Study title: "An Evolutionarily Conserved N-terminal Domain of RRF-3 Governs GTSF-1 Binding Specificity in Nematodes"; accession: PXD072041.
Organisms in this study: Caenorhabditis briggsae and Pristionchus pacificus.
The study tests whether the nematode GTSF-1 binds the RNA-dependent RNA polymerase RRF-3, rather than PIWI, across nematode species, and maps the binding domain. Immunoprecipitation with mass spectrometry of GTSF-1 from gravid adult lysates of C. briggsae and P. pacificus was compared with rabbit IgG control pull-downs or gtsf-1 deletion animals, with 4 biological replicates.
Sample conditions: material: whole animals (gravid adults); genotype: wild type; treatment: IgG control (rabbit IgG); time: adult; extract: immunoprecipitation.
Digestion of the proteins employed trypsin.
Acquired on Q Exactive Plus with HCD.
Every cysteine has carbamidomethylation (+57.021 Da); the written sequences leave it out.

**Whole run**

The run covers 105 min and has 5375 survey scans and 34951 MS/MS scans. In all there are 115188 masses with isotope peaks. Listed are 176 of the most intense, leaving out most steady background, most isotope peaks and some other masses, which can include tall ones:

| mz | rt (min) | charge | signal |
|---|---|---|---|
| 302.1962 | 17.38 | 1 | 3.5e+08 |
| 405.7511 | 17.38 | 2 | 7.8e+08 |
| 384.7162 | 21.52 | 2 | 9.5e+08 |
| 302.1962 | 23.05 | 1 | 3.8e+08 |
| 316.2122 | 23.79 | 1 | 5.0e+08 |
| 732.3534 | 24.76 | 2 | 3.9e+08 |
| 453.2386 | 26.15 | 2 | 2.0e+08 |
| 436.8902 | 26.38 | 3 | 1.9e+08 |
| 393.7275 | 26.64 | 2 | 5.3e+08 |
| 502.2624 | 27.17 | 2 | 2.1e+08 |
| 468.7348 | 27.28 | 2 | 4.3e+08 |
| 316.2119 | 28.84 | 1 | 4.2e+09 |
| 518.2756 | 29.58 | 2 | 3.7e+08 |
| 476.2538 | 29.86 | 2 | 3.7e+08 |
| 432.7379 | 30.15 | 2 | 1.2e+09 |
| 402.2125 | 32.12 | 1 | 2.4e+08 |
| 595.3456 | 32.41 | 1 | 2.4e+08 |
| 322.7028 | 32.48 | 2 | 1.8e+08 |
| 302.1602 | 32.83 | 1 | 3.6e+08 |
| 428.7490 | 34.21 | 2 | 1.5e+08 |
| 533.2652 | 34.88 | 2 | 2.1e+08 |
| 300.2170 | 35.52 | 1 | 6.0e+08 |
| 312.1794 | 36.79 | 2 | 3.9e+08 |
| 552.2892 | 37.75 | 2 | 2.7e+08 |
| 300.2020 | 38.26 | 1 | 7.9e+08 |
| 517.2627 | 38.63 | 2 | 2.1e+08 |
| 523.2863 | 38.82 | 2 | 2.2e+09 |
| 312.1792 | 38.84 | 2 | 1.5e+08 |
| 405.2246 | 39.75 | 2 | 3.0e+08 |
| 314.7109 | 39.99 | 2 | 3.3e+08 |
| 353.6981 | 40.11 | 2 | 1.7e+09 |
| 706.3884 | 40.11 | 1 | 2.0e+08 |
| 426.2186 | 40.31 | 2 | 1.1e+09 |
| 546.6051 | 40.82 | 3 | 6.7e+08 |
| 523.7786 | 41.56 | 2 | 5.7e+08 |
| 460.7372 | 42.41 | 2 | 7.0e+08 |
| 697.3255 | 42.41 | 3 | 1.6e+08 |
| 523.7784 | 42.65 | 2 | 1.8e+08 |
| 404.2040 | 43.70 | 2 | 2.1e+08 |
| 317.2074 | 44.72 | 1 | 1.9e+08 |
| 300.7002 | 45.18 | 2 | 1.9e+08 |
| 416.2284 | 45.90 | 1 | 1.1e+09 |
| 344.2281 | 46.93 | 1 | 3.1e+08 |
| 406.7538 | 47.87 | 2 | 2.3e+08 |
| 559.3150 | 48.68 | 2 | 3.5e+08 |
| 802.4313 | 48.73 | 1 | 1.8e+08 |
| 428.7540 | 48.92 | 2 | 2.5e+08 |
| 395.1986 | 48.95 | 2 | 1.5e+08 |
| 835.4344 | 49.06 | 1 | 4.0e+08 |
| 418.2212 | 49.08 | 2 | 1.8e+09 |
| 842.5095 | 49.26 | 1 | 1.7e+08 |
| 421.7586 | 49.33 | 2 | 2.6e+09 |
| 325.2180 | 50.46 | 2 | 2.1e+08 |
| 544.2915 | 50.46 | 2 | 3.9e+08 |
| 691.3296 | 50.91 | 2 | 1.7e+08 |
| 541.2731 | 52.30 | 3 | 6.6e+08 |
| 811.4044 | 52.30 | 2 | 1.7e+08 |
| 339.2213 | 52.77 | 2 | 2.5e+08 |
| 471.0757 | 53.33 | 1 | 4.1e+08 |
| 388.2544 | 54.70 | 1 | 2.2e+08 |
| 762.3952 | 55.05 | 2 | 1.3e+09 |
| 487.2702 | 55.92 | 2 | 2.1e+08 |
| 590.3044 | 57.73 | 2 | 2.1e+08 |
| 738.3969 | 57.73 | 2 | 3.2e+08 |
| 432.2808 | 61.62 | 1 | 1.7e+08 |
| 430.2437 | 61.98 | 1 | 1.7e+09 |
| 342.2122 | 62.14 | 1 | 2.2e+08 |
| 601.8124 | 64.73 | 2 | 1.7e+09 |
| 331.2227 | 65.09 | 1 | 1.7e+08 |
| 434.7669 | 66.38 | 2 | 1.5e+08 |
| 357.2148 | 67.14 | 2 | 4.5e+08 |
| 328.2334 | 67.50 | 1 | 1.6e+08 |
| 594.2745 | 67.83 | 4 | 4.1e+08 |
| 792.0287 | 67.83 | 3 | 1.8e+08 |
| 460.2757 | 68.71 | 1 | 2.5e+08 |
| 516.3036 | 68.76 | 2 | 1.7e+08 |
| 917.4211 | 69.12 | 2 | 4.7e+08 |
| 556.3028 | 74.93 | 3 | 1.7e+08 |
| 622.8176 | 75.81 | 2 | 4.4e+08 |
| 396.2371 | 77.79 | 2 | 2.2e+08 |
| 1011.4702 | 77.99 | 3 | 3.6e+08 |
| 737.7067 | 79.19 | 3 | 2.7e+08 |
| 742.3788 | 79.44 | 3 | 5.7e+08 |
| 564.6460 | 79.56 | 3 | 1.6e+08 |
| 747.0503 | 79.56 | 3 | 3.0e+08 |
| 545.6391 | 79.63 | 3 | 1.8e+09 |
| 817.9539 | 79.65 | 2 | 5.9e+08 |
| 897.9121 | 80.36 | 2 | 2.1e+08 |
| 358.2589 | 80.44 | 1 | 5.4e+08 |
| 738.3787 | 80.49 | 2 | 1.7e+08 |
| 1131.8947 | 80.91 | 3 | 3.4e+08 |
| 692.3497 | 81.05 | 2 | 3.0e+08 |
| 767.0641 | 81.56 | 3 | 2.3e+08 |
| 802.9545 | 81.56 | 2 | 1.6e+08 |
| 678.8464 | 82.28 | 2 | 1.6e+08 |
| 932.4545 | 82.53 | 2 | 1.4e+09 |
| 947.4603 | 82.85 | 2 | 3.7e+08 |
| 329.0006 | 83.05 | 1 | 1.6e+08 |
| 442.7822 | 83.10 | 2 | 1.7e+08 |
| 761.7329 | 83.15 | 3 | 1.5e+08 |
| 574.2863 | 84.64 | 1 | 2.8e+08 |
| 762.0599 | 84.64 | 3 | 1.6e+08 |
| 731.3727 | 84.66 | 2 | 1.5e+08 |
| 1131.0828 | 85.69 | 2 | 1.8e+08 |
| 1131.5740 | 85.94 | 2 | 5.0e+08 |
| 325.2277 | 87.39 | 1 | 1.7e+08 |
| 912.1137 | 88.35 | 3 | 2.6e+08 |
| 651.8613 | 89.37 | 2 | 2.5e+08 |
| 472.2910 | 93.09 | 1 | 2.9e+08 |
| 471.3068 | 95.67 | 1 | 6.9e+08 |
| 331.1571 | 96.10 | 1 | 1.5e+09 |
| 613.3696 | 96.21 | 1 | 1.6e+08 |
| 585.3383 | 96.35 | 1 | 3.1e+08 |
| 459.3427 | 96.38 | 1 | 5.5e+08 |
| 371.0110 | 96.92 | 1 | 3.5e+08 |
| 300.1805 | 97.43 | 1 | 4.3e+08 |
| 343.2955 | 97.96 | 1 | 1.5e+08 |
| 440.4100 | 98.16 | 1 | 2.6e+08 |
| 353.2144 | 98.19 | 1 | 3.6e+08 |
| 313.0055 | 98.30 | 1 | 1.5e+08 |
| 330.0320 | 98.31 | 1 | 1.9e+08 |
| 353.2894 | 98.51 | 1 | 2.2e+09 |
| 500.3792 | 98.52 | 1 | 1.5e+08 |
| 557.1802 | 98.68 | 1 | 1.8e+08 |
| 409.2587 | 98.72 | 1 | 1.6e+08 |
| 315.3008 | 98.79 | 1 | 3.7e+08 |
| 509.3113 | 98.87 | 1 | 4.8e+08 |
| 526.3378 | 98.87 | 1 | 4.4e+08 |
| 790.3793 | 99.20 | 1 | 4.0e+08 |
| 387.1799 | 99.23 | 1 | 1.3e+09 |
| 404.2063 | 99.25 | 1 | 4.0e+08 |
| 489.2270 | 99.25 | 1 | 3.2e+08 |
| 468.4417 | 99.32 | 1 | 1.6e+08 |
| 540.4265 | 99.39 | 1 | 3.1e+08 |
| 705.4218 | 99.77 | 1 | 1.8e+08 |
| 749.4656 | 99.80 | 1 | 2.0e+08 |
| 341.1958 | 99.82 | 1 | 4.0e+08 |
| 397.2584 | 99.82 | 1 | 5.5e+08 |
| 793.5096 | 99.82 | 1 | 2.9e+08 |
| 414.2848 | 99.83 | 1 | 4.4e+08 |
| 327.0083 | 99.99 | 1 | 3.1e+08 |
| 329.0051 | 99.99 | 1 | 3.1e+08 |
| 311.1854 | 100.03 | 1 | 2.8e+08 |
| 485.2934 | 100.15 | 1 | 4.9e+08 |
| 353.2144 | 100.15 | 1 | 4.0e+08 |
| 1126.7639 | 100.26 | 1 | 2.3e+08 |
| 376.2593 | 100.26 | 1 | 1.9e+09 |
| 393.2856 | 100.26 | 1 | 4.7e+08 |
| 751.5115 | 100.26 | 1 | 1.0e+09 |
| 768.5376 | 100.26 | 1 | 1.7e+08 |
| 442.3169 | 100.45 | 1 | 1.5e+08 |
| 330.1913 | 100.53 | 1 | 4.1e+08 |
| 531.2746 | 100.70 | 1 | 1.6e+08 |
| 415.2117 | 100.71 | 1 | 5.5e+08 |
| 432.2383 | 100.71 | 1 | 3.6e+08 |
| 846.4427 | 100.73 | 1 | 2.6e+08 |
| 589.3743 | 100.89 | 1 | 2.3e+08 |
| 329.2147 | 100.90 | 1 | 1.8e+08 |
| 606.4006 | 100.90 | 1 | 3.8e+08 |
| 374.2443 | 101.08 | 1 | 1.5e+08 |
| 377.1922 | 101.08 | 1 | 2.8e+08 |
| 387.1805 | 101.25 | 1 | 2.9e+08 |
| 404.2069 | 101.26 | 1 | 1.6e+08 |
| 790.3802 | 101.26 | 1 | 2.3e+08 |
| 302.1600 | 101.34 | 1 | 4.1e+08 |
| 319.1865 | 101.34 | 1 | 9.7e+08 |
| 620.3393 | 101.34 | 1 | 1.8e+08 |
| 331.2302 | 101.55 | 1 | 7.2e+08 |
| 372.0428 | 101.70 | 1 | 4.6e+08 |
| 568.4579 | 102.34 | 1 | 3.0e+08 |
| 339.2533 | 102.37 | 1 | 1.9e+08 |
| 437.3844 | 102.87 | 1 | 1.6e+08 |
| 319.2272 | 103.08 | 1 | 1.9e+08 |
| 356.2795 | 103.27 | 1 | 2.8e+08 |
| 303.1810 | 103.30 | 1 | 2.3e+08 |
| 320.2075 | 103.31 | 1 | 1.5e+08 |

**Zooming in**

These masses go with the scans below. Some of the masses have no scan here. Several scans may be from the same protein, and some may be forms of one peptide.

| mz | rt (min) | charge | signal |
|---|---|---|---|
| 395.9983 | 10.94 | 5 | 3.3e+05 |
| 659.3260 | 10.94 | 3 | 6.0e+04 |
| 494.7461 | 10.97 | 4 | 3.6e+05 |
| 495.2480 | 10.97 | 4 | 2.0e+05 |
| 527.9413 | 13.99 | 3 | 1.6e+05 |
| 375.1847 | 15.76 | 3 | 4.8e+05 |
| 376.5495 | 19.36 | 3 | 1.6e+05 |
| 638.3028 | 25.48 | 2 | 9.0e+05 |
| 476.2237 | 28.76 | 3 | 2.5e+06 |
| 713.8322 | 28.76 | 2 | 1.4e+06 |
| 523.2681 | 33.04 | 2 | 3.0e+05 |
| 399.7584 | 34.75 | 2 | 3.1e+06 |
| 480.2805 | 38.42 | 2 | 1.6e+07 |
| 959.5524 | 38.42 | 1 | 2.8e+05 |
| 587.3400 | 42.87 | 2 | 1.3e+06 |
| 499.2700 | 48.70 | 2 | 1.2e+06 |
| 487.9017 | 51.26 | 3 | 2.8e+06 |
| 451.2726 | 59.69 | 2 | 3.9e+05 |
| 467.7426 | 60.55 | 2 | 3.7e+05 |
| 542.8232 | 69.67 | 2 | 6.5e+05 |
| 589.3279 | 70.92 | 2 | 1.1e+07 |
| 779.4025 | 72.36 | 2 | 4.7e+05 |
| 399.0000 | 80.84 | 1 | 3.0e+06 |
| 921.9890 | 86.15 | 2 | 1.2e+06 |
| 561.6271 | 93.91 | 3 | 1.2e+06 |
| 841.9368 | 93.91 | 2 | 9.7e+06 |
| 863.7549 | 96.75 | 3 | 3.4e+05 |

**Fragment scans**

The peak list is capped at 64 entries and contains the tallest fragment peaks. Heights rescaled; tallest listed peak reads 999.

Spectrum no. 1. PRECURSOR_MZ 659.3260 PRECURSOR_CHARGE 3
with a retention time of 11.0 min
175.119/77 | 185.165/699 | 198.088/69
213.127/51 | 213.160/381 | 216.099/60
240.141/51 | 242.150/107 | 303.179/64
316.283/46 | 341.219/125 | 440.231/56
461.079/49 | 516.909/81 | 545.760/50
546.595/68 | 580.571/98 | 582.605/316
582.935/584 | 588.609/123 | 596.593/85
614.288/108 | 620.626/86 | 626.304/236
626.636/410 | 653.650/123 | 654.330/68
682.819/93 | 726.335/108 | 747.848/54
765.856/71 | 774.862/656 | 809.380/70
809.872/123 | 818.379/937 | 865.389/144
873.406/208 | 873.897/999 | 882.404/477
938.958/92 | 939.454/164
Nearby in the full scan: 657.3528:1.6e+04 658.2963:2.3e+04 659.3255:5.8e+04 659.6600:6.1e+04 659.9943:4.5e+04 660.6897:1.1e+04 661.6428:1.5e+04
Likeliest peptide: VLQSPSHHQQQEHHQR, 99%
Source protein: BPTI/Kunitz inhibitor domain-containing protein (WBGene00099450, A0A2A6CA77, Pristionchus pacificus)
Interpreted peaks:
y1	175.119
y2	303.179
y3	440.231
y8²⁺	545.760
y9²⁺	614.288
y10²⁺	682.819
y11²⁺	726.335
y12²⁺	774.862
y13²⁺	818.379
y14²⁺	882.404
y14³⁺	588.609
y15²⁺	938.958
y15³⁺	626.304
b2	213.160
b3	341.219
y12-H2O²⁺	765.856
y13-H2O²⁺	809.380
y13-NH3²⁺	809.872
y14-H2O²⁺	873.406
y14-NH3²⁺	873.897
a2	185.165
precursor-NH3³⁺	653.650
QS-H2O internal	198.088
QS internal	216.099
LQ internal	242.150
y15³⁺+i	626.636
y15²⁺+i	939.454

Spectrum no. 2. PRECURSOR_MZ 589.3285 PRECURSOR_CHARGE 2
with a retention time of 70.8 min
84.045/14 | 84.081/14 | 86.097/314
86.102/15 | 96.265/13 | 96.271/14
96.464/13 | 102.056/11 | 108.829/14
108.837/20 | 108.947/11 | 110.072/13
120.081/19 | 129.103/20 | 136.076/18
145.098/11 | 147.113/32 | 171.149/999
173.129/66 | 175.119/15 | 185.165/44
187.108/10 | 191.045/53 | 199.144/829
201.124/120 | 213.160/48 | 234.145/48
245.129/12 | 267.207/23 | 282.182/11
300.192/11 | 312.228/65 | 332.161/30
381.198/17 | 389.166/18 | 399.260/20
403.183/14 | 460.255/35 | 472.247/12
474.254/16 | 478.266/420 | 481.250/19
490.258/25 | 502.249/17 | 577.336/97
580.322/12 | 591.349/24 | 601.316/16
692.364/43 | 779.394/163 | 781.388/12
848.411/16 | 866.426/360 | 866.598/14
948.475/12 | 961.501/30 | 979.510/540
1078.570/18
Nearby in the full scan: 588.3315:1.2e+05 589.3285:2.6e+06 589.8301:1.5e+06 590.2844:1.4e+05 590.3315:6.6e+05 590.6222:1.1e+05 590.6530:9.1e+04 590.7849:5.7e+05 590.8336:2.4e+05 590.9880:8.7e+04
Likeliest peptide: VVLSSDVPFSK, 99%
Source protein: Large ribosomal subunit protein eL22 (WBGene00098566, A0A2A6BWG2, Pristionchus pacificus)
Interpreted peaks:
y1	147.113
y2	234.145
y4	478.266
y5	577.336
y6	692.364
y7	779.394
y8	866.426
y9	979.510
y9²⁺	490.258
y10	1078.570
b2	199.144
b3	312.228
b4	399.260
b6	601.316
y1-H2O	129.103
y4-H2O	460.255
y7-H2O²⁺	381.198
y8-H2O	848.411
y9-H2O	961.501
y9-H2O²⁺	481.250
a2	171.149
precursor-H2O²⁺	580.322
LS-CO internal	173.129
VL-CO internal	185.165
LS internal	201.124
VL internal	213.160
PF internal	245.129
VLS-H2O internal	282.182
VLS internal	300.192
PFS internal	332.161
SSDV internal	389.166
LSSD internal	403.183
imm K-NH3	84.081
imm L/I	86.097
imm F	120.081

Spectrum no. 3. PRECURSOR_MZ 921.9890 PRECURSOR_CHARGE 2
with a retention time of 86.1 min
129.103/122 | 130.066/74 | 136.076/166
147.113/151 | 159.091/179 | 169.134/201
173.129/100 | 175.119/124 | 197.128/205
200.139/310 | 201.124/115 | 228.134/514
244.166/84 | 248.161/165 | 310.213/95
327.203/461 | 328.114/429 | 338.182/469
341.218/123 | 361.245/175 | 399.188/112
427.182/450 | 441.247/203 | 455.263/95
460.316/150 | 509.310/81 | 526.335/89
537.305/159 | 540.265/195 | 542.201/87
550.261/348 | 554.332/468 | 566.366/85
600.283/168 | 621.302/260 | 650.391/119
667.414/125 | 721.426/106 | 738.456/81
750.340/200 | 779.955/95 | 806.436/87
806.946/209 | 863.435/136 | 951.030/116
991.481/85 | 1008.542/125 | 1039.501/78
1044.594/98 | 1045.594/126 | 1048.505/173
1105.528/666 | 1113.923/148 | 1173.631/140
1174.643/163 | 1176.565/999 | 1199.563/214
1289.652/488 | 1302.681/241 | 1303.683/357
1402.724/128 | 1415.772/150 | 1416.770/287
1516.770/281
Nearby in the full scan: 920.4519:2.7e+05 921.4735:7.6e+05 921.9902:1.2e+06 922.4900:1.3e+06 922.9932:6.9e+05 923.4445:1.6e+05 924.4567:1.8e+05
Likeliest peptide: NLVNLIAGGQIEAPDYR, 99%
Source protein: Enoyl reductase (ER) domain-containing protein (WBGene00304442, A0A8R1Z650, Pristionchus pacificus)
Interpreted peaks:
y1	175.119
y2	338.182
y4	550.261
y5	621.302
y6	750.340
y7	863.435
y8	991.481
y9	1048.505
y10	1105.528
y11	1176.565
y12	1289.652
y13	1402.724
y14	1516.770
b2	228.134
b3	327.203
b4	441.247
b5	554.332
b6	667.414
b7	738.456
b5-NH3	537.305
b6-NH3	650.391
b7-NH3	721.426
a2	200.139
a5	526.335
NLI internal	341.218
imm Y	136.076

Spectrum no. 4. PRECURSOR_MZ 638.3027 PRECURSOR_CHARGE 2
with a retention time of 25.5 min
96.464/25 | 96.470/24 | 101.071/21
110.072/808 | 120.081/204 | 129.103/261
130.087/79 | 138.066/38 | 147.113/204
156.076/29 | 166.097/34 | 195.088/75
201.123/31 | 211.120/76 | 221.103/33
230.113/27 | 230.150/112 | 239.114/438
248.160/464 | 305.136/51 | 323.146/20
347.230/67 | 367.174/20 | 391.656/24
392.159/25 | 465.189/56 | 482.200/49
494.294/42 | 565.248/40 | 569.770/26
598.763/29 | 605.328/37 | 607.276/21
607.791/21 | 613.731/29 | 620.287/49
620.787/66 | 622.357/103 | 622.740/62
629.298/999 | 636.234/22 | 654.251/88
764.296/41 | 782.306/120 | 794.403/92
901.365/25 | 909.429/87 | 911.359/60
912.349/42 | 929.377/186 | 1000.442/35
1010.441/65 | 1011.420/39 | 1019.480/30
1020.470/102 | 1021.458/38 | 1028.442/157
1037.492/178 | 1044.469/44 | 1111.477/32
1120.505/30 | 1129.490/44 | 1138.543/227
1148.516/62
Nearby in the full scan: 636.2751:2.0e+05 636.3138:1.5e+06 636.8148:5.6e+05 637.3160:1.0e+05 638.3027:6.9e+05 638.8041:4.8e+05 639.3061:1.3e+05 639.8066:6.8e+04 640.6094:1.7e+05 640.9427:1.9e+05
Likeliest peptide: HTQDGDQFVTK, 99%
Source protein: BPTI/Kunitz inhibitor domain-containing protein (WBGene00099450, A0A2A6CA77, Pristionchus pacificus)
Interpreted peaks:
y1	147.113
y2	248.160
y3	347.230
y4	494.294
y5	622.357
y7	794.403
y8	909.429
y9	1037.492
y10	1138.543
y10²⁺	569.770
b2	239.114
b3	367.174
b4	482.200
b6	654.251
b7	782.306
b7²⁺	391.656
b8	929.377
b8²⁺	465.189
b9	1028.442
b10	1129.490
b10²⁺	565.248
y1-H2O	129.103
y1-NH3	130.087
y2-H2O	230.150
y5-NH3	605.328
y9-H2O	1019.480
y9-NH3	1020.470
b2-H2O	221.103
b6-H2O	636.234
b7-H2O	764.296
b8-H2O	911.359
b8-NH3	912.349
b9-H2O	1010.441
b9-NH3	1011.420
b10-H2O	1111.477
a2	211.120
a9	1000.442
precursor-H2O²⁺	629.298
VT internal	201.123
TQ internal	230.113
imm Q	101.071
imm H	110.072
imm F	120.081
b7²⁺+i	392.159

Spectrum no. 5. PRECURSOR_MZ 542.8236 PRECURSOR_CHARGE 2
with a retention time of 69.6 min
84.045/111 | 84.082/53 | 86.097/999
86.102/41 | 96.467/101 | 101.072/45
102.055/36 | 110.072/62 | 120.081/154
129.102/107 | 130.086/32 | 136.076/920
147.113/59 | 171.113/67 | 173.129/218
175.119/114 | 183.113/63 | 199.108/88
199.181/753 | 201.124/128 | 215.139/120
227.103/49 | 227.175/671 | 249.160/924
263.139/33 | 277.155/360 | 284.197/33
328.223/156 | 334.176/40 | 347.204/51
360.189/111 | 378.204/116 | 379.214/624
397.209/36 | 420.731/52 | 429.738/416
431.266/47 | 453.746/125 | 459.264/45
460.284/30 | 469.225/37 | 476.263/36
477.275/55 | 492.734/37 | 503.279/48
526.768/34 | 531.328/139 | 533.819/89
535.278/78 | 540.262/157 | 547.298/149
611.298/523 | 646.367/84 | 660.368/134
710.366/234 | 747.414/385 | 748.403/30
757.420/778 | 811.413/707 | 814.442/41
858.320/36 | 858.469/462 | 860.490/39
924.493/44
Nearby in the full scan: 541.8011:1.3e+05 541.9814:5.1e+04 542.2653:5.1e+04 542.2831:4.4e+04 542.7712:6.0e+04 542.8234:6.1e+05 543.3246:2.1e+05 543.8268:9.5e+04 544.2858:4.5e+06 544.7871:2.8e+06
Likeliest peptide: LITPEALTAR, 95%
Source protein: Kynurenine 3-monooxygenase (WBGene00102562, A0A2A6BZD1, Pristionchus pacificus)
Interpreted peaks:
y1	175.119
y3	347.204
y4	460.284
y5	531.328
y6	660.368
y7	757.420
y7²⁺	379.214
y8	858.469
y8²⁺	429.738
b2	227.175
b3	328.223
y8-H2O²⁺	420.731
y9-H2O²⁺	477.275
a2	199.181
precursor-H2O²⁺	533.819
TP-CO internal	171.113
TP internal	199.108
IT internal	215.139
PE internal	227.103
imm E-H2O	84.045
imm L/I	86.097
imm E	102.055

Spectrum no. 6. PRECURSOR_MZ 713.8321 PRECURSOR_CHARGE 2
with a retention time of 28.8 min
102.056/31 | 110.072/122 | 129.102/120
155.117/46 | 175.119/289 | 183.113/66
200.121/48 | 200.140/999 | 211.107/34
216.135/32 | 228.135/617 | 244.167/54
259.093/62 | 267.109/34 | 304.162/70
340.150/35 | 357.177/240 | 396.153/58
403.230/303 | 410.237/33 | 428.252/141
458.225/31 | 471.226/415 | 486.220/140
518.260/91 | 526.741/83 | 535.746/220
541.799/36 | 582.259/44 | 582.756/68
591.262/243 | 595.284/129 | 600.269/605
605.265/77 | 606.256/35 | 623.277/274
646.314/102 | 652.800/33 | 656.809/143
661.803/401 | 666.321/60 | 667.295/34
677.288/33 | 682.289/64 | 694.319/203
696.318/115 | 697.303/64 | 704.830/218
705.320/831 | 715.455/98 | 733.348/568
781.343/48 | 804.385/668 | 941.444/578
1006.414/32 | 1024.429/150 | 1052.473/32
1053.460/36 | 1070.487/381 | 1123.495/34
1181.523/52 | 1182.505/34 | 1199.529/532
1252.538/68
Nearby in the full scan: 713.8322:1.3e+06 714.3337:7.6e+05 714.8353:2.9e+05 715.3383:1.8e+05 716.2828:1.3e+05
Likeliest peptide: NIEEHASQDVER, 99%
Source protein: Rab-8 (WBGene00277792, A0A2A6CCI0, Pristionchus pacificus)
Interpreted peaks:
y1	175.119
y2	304.162
y3	403.230
y4	518.260
y5	646.314
y6	733.348
y7	804.385
y8	941.444
y8²⁺	471.226
y9	1070.487
y9²⁺	535.746
y10	1199.529
y10²⁺	600.269
y11²⁺	656.809
b2	228.135
b3	357.177
b4	486.220
b5	623.277
b6	694.319
b7	781.343
b9	1024.429
b10	1123.495
b11	1252.538
y9-H2O	1052.473
y9-NH3	1053.460
y9-H2O²⁺	526.741
y10-H2O	1181.523
y10-NH3	1182.505
y10-H2O²⁺	591.262
b2-NH3	211.107
b3-NH3	340.150
b5-H2O	605.265
b5-NH3	606.256
b6-NH3	677.288
b9-H2O	1006.414
a2	200.140
a4	458.225
a5	595.284
a6	666.321
precursor-H2O²⁺	704.830
precursor-NH3²⁺	705.320
EE internal	259.093
EH internal	267.109
EEH internal	396.153
imm E	102.056
imm H	110.072

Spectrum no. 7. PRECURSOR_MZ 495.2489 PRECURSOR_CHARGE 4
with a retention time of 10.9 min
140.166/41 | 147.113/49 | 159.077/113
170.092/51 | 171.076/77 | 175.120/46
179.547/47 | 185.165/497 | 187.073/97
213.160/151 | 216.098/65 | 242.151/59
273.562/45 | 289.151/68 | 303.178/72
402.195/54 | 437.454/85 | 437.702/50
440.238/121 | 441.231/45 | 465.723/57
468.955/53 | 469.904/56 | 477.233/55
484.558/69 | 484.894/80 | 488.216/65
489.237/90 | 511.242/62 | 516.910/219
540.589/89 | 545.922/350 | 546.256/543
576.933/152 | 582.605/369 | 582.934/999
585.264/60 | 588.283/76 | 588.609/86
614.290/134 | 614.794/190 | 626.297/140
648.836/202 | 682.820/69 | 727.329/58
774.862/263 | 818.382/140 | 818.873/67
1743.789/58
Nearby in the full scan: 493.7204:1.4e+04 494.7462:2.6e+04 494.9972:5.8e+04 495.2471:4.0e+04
Likeliest peptide: VLQSPSHHQQQEHHQR selected as M+2, 99%
Source protein: BPTI/Kunitz inhibitor domain-containing protein (WBGene00099450, A0A2A6CA77, Pristionchus pacificus)
Interpreted peaks:
y1	175.120
y2	303.178
y3	440.238
y4²⁺	289.151
y9²⁺	614.290
y10²⁺	682.820
y11³⁺	484.558
y12²⁺	774.862
y12³⁺	516.910
y13²⁺	818.382
y13³⁺	545.922
y14³⁺	588.609
y15³⁺	626.297
b2	213.160
a2	185.165
y11³⁺+i	484.894
y13³⁺+i	546.256
y9²⁺+i	614.794

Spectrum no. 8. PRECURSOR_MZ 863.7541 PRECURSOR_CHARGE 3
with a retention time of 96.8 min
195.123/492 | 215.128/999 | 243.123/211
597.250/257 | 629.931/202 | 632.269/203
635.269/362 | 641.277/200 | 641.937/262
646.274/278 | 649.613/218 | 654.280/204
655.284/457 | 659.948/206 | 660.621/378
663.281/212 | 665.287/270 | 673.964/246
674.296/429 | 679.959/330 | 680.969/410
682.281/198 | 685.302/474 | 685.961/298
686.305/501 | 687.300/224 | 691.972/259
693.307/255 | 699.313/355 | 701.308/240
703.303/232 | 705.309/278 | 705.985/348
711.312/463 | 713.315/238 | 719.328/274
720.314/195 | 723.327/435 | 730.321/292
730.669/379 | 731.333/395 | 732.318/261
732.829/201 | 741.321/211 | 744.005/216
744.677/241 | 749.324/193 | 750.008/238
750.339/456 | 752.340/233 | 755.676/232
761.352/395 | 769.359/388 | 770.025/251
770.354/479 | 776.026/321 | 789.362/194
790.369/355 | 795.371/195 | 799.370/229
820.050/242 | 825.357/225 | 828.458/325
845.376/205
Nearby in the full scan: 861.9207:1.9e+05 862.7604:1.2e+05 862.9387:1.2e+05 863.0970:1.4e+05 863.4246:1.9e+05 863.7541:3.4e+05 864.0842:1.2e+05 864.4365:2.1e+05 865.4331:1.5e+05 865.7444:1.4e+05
Likeliest peptide: not identified

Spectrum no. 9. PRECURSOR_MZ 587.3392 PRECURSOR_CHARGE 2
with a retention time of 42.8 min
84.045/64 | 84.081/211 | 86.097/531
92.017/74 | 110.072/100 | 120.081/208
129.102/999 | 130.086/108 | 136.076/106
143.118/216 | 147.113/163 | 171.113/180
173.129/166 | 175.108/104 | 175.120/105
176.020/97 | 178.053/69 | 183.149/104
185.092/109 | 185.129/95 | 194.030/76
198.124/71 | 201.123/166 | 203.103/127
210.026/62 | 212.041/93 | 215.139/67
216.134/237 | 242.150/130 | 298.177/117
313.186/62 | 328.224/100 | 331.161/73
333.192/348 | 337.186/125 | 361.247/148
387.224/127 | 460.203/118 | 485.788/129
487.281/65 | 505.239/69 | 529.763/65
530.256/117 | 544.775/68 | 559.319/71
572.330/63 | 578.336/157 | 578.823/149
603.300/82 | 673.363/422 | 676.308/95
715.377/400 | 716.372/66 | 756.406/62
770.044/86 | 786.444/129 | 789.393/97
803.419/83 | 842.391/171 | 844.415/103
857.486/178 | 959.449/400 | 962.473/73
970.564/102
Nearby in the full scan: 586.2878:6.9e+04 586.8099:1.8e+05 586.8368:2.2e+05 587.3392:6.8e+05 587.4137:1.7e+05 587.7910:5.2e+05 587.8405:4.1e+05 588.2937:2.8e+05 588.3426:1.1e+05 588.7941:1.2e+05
Likeliest peptide: unknown
Seems to contain ions of: SKDEPIGDWK, 2+, precursor 587.79. Ions: y1 147.113, b2 216.134, b3 331.161, y2 333.192, b4 460.203, y4 505.239, y6 715.377, b8 842.391, y7 844.415, y8 959.449

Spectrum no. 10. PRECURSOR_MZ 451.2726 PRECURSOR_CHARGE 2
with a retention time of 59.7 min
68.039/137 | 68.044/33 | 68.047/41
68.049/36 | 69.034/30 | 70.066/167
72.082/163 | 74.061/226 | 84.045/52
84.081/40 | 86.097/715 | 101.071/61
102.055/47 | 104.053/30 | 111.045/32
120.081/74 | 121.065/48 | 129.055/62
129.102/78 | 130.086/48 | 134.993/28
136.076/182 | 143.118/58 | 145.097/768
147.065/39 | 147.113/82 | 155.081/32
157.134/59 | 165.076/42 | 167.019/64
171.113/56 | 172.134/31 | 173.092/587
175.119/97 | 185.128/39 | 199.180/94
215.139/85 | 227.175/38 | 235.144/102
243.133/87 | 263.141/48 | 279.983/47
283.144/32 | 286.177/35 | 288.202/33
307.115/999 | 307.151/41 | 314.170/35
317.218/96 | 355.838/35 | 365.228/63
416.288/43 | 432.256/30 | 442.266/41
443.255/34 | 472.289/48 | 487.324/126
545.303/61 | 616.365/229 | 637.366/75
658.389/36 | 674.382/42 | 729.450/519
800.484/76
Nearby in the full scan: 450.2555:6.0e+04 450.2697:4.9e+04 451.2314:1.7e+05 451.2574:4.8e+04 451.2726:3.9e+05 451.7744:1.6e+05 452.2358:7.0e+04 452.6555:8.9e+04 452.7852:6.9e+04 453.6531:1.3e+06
Likeliest peptide: TALEAVGLK, 99%
Source protein: Kynurenine 3-monooxygenase (WBGene00102562, A0A2A6BZD1, Pristionchus pacificus)
Interpreted peaks:
y1	147.113
y3	317.218
y4	416.288
y5	487.324
y6	616.365
y7	729.450
y7²⁺	365.228
y8	800.484
b2	173.092
b3	286.177
y1-H2O	129.102
y1-NH3	130.086
b2-H2O	155.081
a1	74.061
a2	145.097
precursor-H2O²⁺	442.266
AV-CO internal	143.118
AL-CO internal	157.134
AV internal	171.113
AL internal	185.128
LE-CO internal	215.139
LE internal	243.133
ALE internal	314.170
imm V	72.082
imm E-H2O	84.045
imm K-NH3	84.081
imm L/I	86.097
imm E	102.055

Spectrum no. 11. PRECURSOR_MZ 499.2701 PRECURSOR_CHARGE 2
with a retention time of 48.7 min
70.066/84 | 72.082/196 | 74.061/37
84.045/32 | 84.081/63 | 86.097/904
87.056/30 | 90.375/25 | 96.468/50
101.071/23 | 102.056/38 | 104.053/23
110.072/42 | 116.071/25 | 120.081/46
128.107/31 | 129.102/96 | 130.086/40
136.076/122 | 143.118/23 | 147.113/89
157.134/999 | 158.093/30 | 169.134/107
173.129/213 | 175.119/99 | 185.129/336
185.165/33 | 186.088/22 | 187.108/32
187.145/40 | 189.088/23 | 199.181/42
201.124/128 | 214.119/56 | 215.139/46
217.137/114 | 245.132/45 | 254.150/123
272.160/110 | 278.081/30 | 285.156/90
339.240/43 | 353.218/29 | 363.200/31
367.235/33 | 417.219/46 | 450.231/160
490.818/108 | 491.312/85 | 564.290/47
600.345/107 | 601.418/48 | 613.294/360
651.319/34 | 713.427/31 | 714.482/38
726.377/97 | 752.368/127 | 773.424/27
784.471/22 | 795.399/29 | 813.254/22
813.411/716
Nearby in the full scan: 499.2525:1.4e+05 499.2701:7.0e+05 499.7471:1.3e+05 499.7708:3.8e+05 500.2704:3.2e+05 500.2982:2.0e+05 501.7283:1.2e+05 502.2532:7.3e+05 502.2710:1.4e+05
Likeliest peptide: AISLYSSTR, 95%
Source protein: Kynurenine 3-monooxygenase (WBGene00102562, A0A2A6BZD1, Pristionchus pacificus)
Interpreted peaks:
y1	175.119
y3	363.200
y4	450.231
y5	613.294
y6	726.377
y7	813.411
b2	185.129
b3	272.160
y1-NH3	158.093
y7-H2O	795.399
b3-H2O	254.150
b4-H2O	367.235
a2	157.134
IS-CO internal	173.129
ST internal	189.088
IS internal	201.124
imm T	74.061
imm L/I	86.097
imm Y	136.076
Probable co-eluting peptide: LMTSFGQGR, 2+, precursor 498.75. Ions: b2 245.132, y4 417.219, y5 564.290, y6 651.319, y7 752.368

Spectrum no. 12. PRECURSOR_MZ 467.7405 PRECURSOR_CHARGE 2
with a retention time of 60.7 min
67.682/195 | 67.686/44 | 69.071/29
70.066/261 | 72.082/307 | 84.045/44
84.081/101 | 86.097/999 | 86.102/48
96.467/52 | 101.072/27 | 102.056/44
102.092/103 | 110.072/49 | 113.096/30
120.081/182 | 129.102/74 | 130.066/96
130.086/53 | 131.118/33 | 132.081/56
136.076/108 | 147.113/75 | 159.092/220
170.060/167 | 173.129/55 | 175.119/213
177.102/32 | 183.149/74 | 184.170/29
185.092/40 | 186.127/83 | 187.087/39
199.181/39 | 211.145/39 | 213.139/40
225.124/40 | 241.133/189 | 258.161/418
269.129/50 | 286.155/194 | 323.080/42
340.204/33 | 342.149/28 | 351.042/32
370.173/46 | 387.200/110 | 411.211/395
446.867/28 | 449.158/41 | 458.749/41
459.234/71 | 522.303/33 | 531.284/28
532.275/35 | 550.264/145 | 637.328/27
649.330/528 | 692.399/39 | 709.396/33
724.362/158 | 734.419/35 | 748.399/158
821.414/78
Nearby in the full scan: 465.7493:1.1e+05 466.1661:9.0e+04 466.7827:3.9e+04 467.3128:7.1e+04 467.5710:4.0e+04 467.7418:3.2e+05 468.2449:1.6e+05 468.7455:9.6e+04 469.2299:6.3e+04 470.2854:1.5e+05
Likeliest peptide: WVVYPDR, 85%
Source protein: NADH dehydrogenase [ubiquinone] 1 alpha subcomplex subunit 12 (WBGene00304725, A0A8R1V547, Pristionchus pacificus)
Interpreted peaks:
y1	175.119
y3	387.200
y4	550.264
y5	649.330
y6	748.399
b2	286.155
y3-NH3	370.173
a2	258.161
precursor-NH3²⁺	459.234
imm P	70.066
imm V	72.082
imm Y	136.076
imm W	159.092

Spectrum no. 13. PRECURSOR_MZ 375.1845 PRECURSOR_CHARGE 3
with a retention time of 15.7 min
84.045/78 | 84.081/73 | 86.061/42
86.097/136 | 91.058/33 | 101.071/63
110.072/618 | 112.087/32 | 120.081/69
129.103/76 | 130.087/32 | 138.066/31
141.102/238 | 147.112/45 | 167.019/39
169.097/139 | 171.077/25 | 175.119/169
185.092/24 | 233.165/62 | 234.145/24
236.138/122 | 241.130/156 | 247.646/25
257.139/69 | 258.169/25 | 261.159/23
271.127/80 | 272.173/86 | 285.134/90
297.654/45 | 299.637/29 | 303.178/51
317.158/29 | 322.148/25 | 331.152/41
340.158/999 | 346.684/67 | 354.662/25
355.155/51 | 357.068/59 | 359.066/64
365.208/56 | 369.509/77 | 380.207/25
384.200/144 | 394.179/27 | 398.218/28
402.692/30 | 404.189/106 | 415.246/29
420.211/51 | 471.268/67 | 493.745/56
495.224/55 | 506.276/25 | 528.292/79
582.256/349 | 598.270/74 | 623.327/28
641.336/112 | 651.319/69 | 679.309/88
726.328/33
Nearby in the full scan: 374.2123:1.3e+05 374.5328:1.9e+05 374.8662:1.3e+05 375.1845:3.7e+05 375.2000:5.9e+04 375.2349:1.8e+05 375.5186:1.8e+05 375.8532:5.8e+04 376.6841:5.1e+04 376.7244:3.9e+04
Likeliest peptide: HFLQGHNDR, 99%
Source protein: Enoyl reductase (ER) domain-containing protein (WBGene00304442, A0A8R1Z650, Pristionchus pacificus)
Interpreted peaks:
y1	175.119
y3	404.189
y4²⁺	271.127
y5	598.270
y5²⁺	299.637
y6	726.328
y7²⁺	420.211
y8²⁺	493.745
b2	285.134
b3	398.218
y6-H2O²⁺	354.662
y6-NH3²⁺	355.155
b3-H2O	380.207
a2	257.139
precursor-NH3³⁺	369.509
imm Q-NH3	84.045
imm L/I	86.097
imm Q	101.071
imm H	110.072
imm R-NH3	112.087
imm F	120.081

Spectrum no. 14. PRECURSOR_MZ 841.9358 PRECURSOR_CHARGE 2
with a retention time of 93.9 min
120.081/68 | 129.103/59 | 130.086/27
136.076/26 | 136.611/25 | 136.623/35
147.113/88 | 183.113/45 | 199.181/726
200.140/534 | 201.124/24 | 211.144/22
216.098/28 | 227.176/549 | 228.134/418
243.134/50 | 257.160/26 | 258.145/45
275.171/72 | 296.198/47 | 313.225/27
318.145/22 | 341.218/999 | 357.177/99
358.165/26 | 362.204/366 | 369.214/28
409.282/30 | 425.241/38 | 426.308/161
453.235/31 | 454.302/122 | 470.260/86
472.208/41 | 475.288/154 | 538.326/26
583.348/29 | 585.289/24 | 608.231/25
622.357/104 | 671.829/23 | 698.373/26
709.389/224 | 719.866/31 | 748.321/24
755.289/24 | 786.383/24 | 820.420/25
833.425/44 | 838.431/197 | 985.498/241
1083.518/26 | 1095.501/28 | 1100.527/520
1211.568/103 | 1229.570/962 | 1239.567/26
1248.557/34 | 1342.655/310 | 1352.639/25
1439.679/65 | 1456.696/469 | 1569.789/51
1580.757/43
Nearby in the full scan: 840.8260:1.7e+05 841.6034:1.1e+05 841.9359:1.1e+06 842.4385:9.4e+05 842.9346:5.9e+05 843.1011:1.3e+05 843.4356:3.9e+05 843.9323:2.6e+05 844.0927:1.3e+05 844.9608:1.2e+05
Likeliest peptide: ILNIEDFESFLSQK, 99%
Source protein: Large ribosomal subunit protein eL22 (WBGene00098566, A0A2A6BWG2, Pristionchus pacificus)
Interpreted peaks:
y1	147.113
y2	275.171
y3	362.204
y4	475.288
y5	622.357
y6	709.389
y7	838.431
y8	985.498
y9	1100.527
y10	1229.570
y11	1342.655
y11²⁺	671.829
y12	1456.696
y13	1569.789
b2	227.176
b3	341.218
b4	454.302
b5	583.348
b6	698.373
y1-H2O	129.103
y1-NH3	130.086
y2-H2O	257.160
y2-NH3	258.145
y7-H2O	820.420
y10-H2O	1211.568
y12-NH3	1439.679
a2	199.181
a3	313.225
a4	426.308
precursor-NH3²⁺	833.425
LS-H2O internal	183.113
LN-CO internal	200.140
LS internal	201.124
SQ internal	216.098
LN internal	228.134
IE internal	243.134
NIE internal	357.177
LNIE internal	470.260
NIED internal	472.208
imm F	120.081

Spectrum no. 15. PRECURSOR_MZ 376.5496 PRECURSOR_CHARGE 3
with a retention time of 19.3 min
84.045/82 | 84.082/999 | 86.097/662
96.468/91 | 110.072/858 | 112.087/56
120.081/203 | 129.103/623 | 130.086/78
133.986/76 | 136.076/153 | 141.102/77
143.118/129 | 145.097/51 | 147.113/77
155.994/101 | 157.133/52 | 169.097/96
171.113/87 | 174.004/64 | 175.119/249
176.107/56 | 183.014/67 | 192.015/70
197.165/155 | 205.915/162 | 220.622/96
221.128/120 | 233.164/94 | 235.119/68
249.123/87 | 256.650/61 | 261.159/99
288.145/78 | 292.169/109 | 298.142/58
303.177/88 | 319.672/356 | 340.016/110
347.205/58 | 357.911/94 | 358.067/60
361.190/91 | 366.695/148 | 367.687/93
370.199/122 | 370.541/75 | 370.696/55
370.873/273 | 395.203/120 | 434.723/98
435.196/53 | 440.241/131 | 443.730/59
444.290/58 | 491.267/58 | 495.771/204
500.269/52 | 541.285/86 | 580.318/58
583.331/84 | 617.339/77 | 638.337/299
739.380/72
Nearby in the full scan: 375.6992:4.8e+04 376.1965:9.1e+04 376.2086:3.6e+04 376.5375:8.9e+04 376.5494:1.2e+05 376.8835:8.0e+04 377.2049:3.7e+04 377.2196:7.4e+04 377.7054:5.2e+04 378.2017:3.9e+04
Likeliest peptide: KIFTPTHQR, 99%
Source protein: Mrpl-15 (WBGene00100979, A0A2A6BUL4, Pristionchus pacificus)
Interpreted peaks:
y1	175.119
y2	303.177
y3	440.241
y3²⁺	220.622
y4	541.285
y5	638.337
y5²⁺	319.672
y6	739.380
y6²⁺	370.199
y7²⁺	443.730
y8²⁺	500.269
y6-H2O²⁺	361.190
y7-H2O²⁺	434.723
y8-H2O²⁺	491.267
precursor-H2O³⁺	370.541
precursor-NH3³⁺	370.873
FT-CO internal	221.128
IF-CO internal	233.164
FT internal	249.123
IF internal	261.159
imm Q-NH3	84.045
imm K-NH3	84.082
imm L/I	86.097
imm H	110.072
imm R-NH3	112.087
imm F	120.081

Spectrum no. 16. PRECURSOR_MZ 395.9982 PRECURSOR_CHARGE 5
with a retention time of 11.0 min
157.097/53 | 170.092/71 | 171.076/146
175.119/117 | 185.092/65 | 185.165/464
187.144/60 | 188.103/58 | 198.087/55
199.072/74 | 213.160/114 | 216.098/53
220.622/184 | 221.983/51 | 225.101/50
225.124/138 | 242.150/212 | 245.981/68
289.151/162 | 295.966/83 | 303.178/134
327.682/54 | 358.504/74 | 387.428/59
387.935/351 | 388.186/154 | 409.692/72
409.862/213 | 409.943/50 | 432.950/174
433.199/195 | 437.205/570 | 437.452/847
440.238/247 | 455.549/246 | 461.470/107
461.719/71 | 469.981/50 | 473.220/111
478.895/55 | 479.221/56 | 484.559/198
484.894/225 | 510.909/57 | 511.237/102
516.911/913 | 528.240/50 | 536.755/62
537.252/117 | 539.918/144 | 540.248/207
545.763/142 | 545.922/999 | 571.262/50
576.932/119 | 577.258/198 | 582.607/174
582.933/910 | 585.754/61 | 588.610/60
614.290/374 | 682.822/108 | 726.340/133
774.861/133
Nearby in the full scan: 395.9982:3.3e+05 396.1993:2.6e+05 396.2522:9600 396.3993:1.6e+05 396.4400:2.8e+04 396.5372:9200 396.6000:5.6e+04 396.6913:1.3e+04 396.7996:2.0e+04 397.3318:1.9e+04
Same neutral mass as scan 1, in a different charge state and at about the same time. Shared peaks include scan 1's y2, y3, y8²⁺, y9²⁺, y10²⁺, y11²⁺, y12²⁺ and y14³⁺.
Likeliest peptide: VLQSPSHHQQQEHHQR, 99%
Source protein: BPTI/Kunitz inhibitor domain-containing protein (WBGene00099450, A0A2A6CA77, Pristionchus pacificus)
Interpreted peaks:
y1	175.119
y2	303.178
y3	440.238
y3²⁺	220.622
y4²⁺	289.151
y8²⁺	545.763
y9²⁺	614.290
y9³⁺	409.862
y10²⁺	682.822
y10³⁺	455.549
y11²⁺	726.340
y11³⁺	484.559
y12²⁺	774.861
y12³⁺	516.911
y13³⁺	545.922
y14³⁺	588.610
b2	213.160
y7-NH3²⁺	473.220
y8-H2O²⁺	536.755
y8-NH3²⁺	537.252
a2	185.165
SP-CO internal	157.097
SP internal	185.092
QS-CO internal	188.103
QS-H2O internal	198.087
QS internal	216.098
LQ internal	242.150
y11³⁺+i	484.894

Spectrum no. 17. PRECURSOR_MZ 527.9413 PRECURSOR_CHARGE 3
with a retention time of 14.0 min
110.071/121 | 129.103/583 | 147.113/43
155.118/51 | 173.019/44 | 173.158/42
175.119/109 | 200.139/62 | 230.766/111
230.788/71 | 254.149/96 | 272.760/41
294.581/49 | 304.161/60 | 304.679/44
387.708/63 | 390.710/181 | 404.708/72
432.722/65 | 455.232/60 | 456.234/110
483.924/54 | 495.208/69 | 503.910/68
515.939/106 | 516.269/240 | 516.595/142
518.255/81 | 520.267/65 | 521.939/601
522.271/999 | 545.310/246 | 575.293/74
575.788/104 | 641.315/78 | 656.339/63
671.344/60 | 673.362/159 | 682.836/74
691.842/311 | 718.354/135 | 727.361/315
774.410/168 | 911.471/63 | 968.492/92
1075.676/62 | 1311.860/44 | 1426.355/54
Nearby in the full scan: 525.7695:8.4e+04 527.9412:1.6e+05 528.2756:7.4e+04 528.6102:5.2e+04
Likeliest peptide: KATNQAGHTQGALER, 99%
Source protein: Mrpl-15 (WBGene00100979, A0A2A6BUL4, Pristionchus pacificus)
Interpreted peaks:
y1	175.119
y2	304.161
y5	545.310
y6	673.362
y7	774.410
y7²⁺	387.708
y8	911.471
y8²⁺	456.234
y9	968.492
y10²⁺	520.267
y12²⁺	641.315
y13²⁺	691.842
y14²⁺	727.361
b2	200.139
b7	671.344
b8²⁺	404.708
b9²⁺	455.232
y6-NH3	656.339
y11-H2O²⁺	575.293
y11-NH3²⁺	575.788
y13-H2O²⁺	682.836
y14-H2O²⁺	718.354
precursor-H2O³⁺	521.939
precursor-NH3³⁺	522.271
imm H	110.071

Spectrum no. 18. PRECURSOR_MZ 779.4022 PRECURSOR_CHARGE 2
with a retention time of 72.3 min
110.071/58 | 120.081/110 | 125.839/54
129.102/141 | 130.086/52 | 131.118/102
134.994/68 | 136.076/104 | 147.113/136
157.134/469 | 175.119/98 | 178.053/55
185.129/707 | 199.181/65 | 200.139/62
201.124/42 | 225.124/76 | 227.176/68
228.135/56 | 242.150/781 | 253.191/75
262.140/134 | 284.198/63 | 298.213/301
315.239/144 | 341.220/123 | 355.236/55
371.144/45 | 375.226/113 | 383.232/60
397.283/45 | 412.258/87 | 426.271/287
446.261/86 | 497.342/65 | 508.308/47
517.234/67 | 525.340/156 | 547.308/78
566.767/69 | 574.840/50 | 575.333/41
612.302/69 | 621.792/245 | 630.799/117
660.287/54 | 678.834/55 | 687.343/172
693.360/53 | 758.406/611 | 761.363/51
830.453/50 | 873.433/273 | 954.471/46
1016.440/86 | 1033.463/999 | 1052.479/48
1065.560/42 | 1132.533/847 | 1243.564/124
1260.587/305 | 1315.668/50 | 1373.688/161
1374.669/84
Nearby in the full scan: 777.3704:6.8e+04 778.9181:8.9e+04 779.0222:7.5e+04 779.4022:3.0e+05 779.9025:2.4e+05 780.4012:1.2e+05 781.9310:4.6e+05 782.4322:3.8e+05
Likeliest peptide: AILQVCDPNTALDK, 99%
Source protein: Enoyl reductase (ER) domain-containing protein (WBGene00304442, A0A8R1Z650, Pristionchus pacificus)
Interpreted peaks:
y1	147.113
y2	262.140
y3	375.226
y4	446.261
y5	547.308
y7	758.406
y8	873.433
y9	1033.463
y9²⁺	517.234
y10	1132.533
y10²⁺	566.767
y11	1260.587
y11²⁺	630.799
y12	1373.688
y12²⁺	687.343
b2	185.129
b3	298.213
b4	426.271
b5	525.340
y1-H2O	129.102
y1-NH3	130.086
y9-NH3	1016.440
y11-NH3	1243.564
y11-H2O²⁺	621.792
y12-NH3²⁺	678.834
b5-NH3	508.308
a2	157.134
a5	497.342
IL-CO internal	199.181
QV-CO internal	200.139
IL internal	227.176
QV internal	228.135
LQ internal	242.150
LQV internal	341.220
ILQ internal	355.236
PNTALD internal	612.302

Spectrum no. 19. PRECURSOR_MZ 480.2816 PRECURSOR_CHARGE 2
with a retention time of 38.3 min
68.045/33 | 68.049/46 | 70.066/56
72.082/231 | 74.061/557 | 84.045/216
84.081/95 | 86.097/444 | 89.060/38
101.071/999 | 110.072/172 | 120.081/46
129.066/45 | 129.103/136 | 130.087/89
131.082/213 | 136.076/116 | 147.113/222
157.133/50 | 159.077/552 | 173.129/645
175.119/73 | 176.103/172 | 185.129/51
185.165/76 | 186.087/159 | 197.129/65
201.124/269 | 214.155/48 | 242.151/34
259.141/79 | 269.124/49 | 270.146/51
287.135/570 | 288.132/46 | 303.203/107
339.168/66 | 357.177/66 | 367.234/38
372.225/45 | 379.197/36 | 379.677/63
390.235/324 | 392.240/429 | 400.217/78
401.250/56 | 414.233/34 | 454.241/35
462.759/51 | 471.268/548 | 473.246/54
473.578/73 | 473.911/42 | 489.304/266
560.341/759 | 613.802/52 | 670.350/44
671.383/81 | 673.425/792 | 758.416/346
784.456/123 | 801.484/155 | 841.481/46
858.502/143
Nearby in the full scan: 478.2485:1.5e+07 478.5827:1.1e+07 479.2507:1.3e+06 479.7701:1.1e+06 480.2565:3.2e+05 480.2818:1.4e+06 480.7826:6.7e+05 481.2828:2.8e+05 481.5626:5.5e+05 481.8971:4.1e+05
Likeliest peptide: TGQLAVSGVK, 99%
Source protein: Large ribosomal subunit protein eL22 (WBGene00098566, A0A2A6BWG2, Pristionchus pacificus)
Interpreted peaks:
y1	147.113
y3	303.203
y4	390.235
y5	489.304
y6	560.341
y7	673.425
y8	801.484
y8²⁺	401.250
y9	858.502
b2	159.077
b3	287.135
b4	400.217
y1-H2O	129.103
y1-NH3	130.087
y4-H2O	372.225
y8-NH3	784.456
y8-H2O²⁺	392.240
y9-NH3	841.481
b3-H2O	269.124
a1	74.061
a2	131.082
a3	259.141
LA-CO internal	157.133
LA internal	185.129
GQ internal	186.087
QL-CO internal	214.155
QL internal	242.151
imm V	72.082
imm Q-NH3	84.045
imm K-NH3	84.081
imm L/I	86.097
imm Q	101.071

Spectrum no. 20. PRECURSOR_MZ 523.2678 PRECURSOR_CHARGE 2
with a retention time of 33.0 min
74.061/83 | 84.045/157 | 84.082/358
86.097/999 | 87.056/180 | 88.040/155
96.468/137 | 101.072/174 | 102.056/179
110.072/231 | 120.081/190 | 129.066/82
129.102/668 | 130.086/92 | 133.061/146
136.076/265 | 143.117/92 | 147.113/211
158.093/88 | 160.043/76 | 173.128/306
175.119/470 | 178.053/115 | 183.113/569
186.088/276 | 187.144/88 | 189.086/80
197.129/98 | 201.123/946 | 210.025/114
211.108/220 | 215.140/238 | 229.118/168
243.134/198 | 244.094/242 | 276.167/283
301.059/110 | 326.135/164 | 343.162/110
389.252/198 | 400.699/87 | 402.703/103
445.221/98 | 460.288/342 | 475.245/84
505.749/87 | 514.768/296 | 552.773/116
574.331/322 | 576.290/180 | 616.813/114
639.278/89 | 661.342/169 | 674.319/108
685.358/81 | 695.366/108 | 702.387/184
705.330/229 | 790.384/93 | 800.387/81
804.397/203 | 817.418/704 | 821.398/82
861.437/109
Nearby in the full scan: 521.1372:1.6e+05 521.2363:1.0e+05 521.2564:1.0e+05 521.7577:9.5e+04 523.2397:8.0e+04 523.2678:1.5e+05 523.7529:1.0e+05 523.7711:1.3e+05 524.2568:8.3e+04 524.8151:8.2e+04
Likeliest peptide: EVDQNALTR, 99%
Source protein: HECT-type E3 ubiquitin transferase (WBGene00112263, A0A2A6B974, Pristionchus pacificus)
Interpreted peaks:
y1	175.119
y2	276.167
y3	389.252
y4	460.288
y5	574.331
y6	702.387
y7	817.418
b2	229.118
y1-NH3	158.093
y6-NH3	685.358
y7-NH3	800.387
y7-NH3²⁺	400.699
b2-H2O	211.108
b3-H2O	326.135
b6-H2O	639.278
a1	102.056
a2	201.123
NA internal	186.088
LT-CO internal	187.144
LT-H2O internal	197.129
LT internal	215.140
DQ internal	244.094
VDQ internal	343.162
imm T	74.061
imm E-H2O	84.045
imm L/I	86.097
imm N	87.056
imm D	88.040
imm Q	101.072

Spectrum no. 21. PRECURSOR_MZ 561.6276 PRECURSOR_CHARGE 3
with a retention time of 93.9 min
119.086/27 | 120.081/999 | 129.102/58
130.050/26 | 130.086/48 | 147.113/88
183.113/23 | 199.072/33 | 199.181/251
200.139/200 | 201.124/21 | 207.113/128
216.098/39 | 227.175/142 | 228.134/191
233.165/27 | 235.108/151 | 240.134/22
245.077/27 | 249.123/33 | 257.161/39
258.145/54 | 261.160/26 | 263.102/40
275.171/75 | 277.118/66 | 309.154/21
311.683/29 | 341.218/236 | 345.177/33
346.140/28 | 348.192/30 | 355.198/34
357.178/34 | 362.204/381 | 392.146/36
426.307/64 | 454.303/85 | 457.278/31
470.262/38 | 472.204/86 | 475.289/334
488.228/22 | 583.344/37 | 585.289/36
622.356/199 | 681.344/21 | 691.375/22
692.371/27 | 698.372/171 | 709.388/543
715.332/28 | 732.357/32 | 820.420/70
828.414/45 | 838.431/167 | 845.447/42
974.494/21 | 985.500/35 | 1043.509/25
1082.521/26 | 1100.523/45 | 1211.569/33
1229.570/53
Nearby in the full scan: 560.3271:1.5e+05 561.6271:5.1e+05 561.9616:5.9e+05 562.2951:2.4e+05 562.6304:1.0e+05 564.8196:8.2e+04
The same neutral mass as scan 14, at another charge and at about the same time. Recurring here: scan 14's y3, y4, y5, y6, y7, y8, y9 and y10.
Likeliest peptide: ILNIEDFESFLSQK, 99%
Source protein: Large ribosomal subunit protein eL22 (WBGene00098566, A0A2A6BWG2, Pristionchus pacificus)
Interpreted peaks:
y1	147.113
y2	275.171
y3	362.204
y4	475.289
y5	622.356
y5²⁺	311.683
y6	709.388
y6²⁺	355.198
y7	838.431
y8	985.500
y9	1100.523
y10	1229.570
b2	227.175
b3	341.218
b4	454.303
b5	583.344
b6	698.372
b7	845.447
y1-H2O	129.102
y1-NH3	130.086
y2-H2O	257.161
y2-NH3	258.145
y3-NH3	345.177
y4-H2O	457.278
y6-H2O	691.375
y7-H2O	820.420
y9-H2O	1082.521
y10-H2O	1211.569
b6-NH3	681.344
b7-NH3	828.414
b9-H2O	1043.509
a2	199.181
a4	426.307
LS-H2O internal	183.113
LN-CO internal	200.139
LS internal	201.124
SF-CO internal	207.113
SQ internal	216.098
LN internal	228.134
FL-CO internal	233.165
SF internal	235.108
ED internal	245.077
FE-CO internal	249.123
FL internal	261.160
DF internal	263.102
FE internal	277.118
SFL internal	348.192
NIE internal	357.178
EDF internal	392.146
LNIE internal	470.262
NIED internal	472.204
imm F	120.081

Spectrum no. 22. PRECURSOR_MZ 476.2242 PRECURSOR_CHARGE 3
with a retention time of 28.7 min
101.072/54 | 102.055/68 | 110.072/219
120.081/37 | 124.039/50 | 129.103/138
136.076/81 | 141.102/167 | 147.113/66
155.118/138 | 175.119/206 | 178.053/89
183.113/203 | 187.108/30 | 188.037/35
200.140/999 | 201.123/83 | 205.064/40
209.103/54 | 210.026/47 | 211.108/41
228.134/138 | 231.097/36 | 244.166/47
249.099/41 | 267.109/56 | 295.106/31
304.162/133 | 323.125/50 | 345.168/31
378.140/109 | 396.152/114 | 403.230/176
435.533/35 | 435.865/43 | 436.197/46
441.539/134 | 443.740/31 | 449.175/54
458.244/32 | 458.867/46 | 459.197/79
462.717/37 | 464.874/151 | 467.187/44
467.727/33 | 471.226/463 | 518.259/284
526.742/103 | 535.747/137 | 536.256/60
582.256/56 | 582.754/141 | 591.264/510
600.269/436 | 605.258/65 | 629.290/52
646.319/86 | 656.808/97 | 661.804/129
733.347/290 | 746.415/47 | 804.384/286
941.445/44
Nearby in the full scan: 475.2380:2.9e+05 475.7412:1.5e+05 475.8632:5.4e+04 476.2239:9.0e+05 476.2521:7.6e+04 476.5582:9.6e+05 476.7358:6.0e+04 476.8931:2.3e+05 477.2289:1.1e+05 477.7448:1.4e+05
Same neutral mass as scan 6, at another charge and at about the same time. The peaks in common include scan 6's y5, y6, y7, y8, y8²⁺, y9²⁺, y10²⁺ and y11²⁺.
Likeliest peptide: NIEEHASQDVER, 99%
Source protein: Rab-8 (WBGene00277792, A0A2A6CCI0, Pristionchus pacificus)
Interpreted peaks:
y1	175.119
y2	304.162
y3	403.230
y4	518.259
y5	646.319
y6	733.347
y7	804.384
y8	941.445
y8²⁺	471.226
y9²⁺	535.747
y10²⁺	600.269
y11²⁺	656.808
b2	228.134
y5-NH3	629.290
y8-NH3²⁺	462.717
y9-H2O²⁺	526.742
y10-H2O²⁺	591.264
b2-NH3	211.108
a2	200.140
HA internal	209.103
EH-H2O internal	249.099
EH internal	267.109
EEH-H2O internal	378.140
EEH internal	396.152
EEHA internal	467.187
imm Q	101.072
imm E	102.055
imm H	110.072

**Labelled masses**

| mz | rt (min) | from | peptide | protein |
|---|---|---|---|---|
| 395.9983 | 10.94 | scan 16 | VLQSPSHHQQQEHHQR | BPTI/Kunitz inhibitor domain-containing protein (A0A2A6CA77) |
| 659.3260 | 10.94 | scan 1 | VLQSPSHHQQQEHHQR | BPTI/Kunitz inhibitor domain-containing protein (A0A2A6CA77) |
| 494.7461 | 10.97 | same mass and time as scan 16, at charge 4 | VLQSPSHHQQQEHHQR | BPTI/Kunitz inhibitor domain-containing protein (A0A2A6CA77) |
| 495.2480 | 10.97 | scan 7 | VLQSPSHHQQQEHHQR selected as M+2 | BPTI/Kunitz inhibitor domain-containing protein (A0A2A6CA77) |
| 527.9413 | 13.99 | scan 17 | KATNQAGHTQGALER | Mrpl-15 (A0A2A6BUL4) |
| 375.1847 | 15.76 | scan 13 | HFLQGHNDR | Enoyl reductase (ER) domain-containing protein (A0A8R1Z650) |
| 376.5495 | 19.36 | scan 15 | KIFTPTHQR | Mrpl-15 (A0A2A6BUL4) |
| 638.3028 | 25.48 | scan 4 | HTQDGDQFVTK | BPTI/Kunitz inhibitor domain-containing protein (A0A2A6CA77) |
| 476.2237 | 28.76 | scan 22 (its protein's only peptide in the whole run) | NIEEHASQDVER | Rab-8 (A0A2A6CCI0) (rests on one peptide) |
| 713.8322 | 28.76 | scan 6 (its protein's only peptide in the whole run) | NIEEHASQDVER | Rab-8 (A0A2A6CCI0) (rests on one peptide) |
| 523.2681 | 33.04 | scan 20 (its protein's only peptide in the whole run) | EVDQNALTR | HECT-type E3 ubiquitin transferase (A0A2A6B974) (rests on one peptide) |
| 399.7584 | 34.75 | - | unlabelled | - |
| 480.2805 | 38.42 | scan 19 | TGQLAVSGVK | Large ribosomal subunit protein eL22 (A0A2A6BWG2) |
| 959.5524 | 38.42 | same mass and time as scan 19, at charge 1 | TGQLAVSGVK | Large ribosomal subunit protein eL22 (A0A2A6BWG2) |
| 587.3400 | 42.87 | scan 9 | unlabelled | - |
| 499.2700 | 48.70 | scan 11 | AISLYSSTR | Kynurenine 3-monooxygenase (A0A2A6BZD1) |
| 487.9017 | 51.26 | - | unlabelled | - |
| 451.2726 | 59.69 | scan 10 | TALEAVGLK | Kynurenine 3-monooxygenase (A0A2A6BZD1) |
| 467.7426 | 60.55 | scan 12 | WVVYPDR | NADH dehydrogenase [ubiquinone] 1 alpha subcomplex subunit 12 (A0A8R1V547) |
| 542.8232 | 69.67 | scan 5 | LITPEALTAR | Kynurenine 3-monooxygenase (A0A2A6BZD1) |
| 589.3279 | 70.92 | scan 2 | VVLSSDVPFSK | Large ribosomal subunit protein eL22 (A0A2A6BWG2) |
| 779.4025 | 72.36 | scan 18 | AILQVCDPNTALDK | Enoyl reductase (ER) domain-containing protein (A0A8R1Z650) |
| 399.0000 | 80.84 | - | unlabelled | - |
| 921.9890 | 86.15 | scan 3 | NLVNLIAGGQIEAPDYR | Enoyl reductase (ER) domain-containing protein (A0A8R1Z650) |
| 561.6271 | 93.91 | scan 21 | ILNIEDFESFLSQK | Large ribosomal subunit protein eL22 (A0A2A6BWG2) |
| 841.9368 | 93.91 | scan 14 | ILNIEDFESFLSQK | Large ribosomal subunit protein eL22 (A0A2A6BWG2) |
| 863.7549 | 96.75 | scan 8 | unlabelled | - |

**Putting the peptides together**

- Scans 1, 4, 7 and 16: 2 peptides of BPTI/Kunitz inhibitor domain-containing protein (WBGene00099450, A0A2A6CA77, Pristionchus pacificus). These scans cover residues 387-402 and 468-478 of its 942 residues.
- Scans 2, 14, 19 and 21: 3 peptides of Large ribosomal subunit protein eL22 (WBGene00098566, A0A2A6BWG2, Pristionchus pacificus). These scans cover residues 42-55, 62-71 and 79-89 of its 138 residues.
- Scans 3, 13 and 18: 3 peptides of Enoyl reductase (ER) domain-containing protein (WBGene00304442, A0A8R1Z650, Pristionchus pacificus). These scans cover residues 186-194, 306-322 and 345-358 of its 365 residues.
- Scans 5, 10 and 11: 3 peptides of Kynurenine 3-monooxygenase (WBGene00102562, A0A2A6BZD1, Pristionchus pacificus). These scans cover residues 907-915, 1111-1120 and 1185-1193 of its 1322 residues.
- Scans 15 and 17: 2 peptides of Mrpl-15 (WBGene00100979, A0A2A6BUL4, Pristionchus pacificus). These scans cover residues 527-541 and 756-764 of its 779 residues.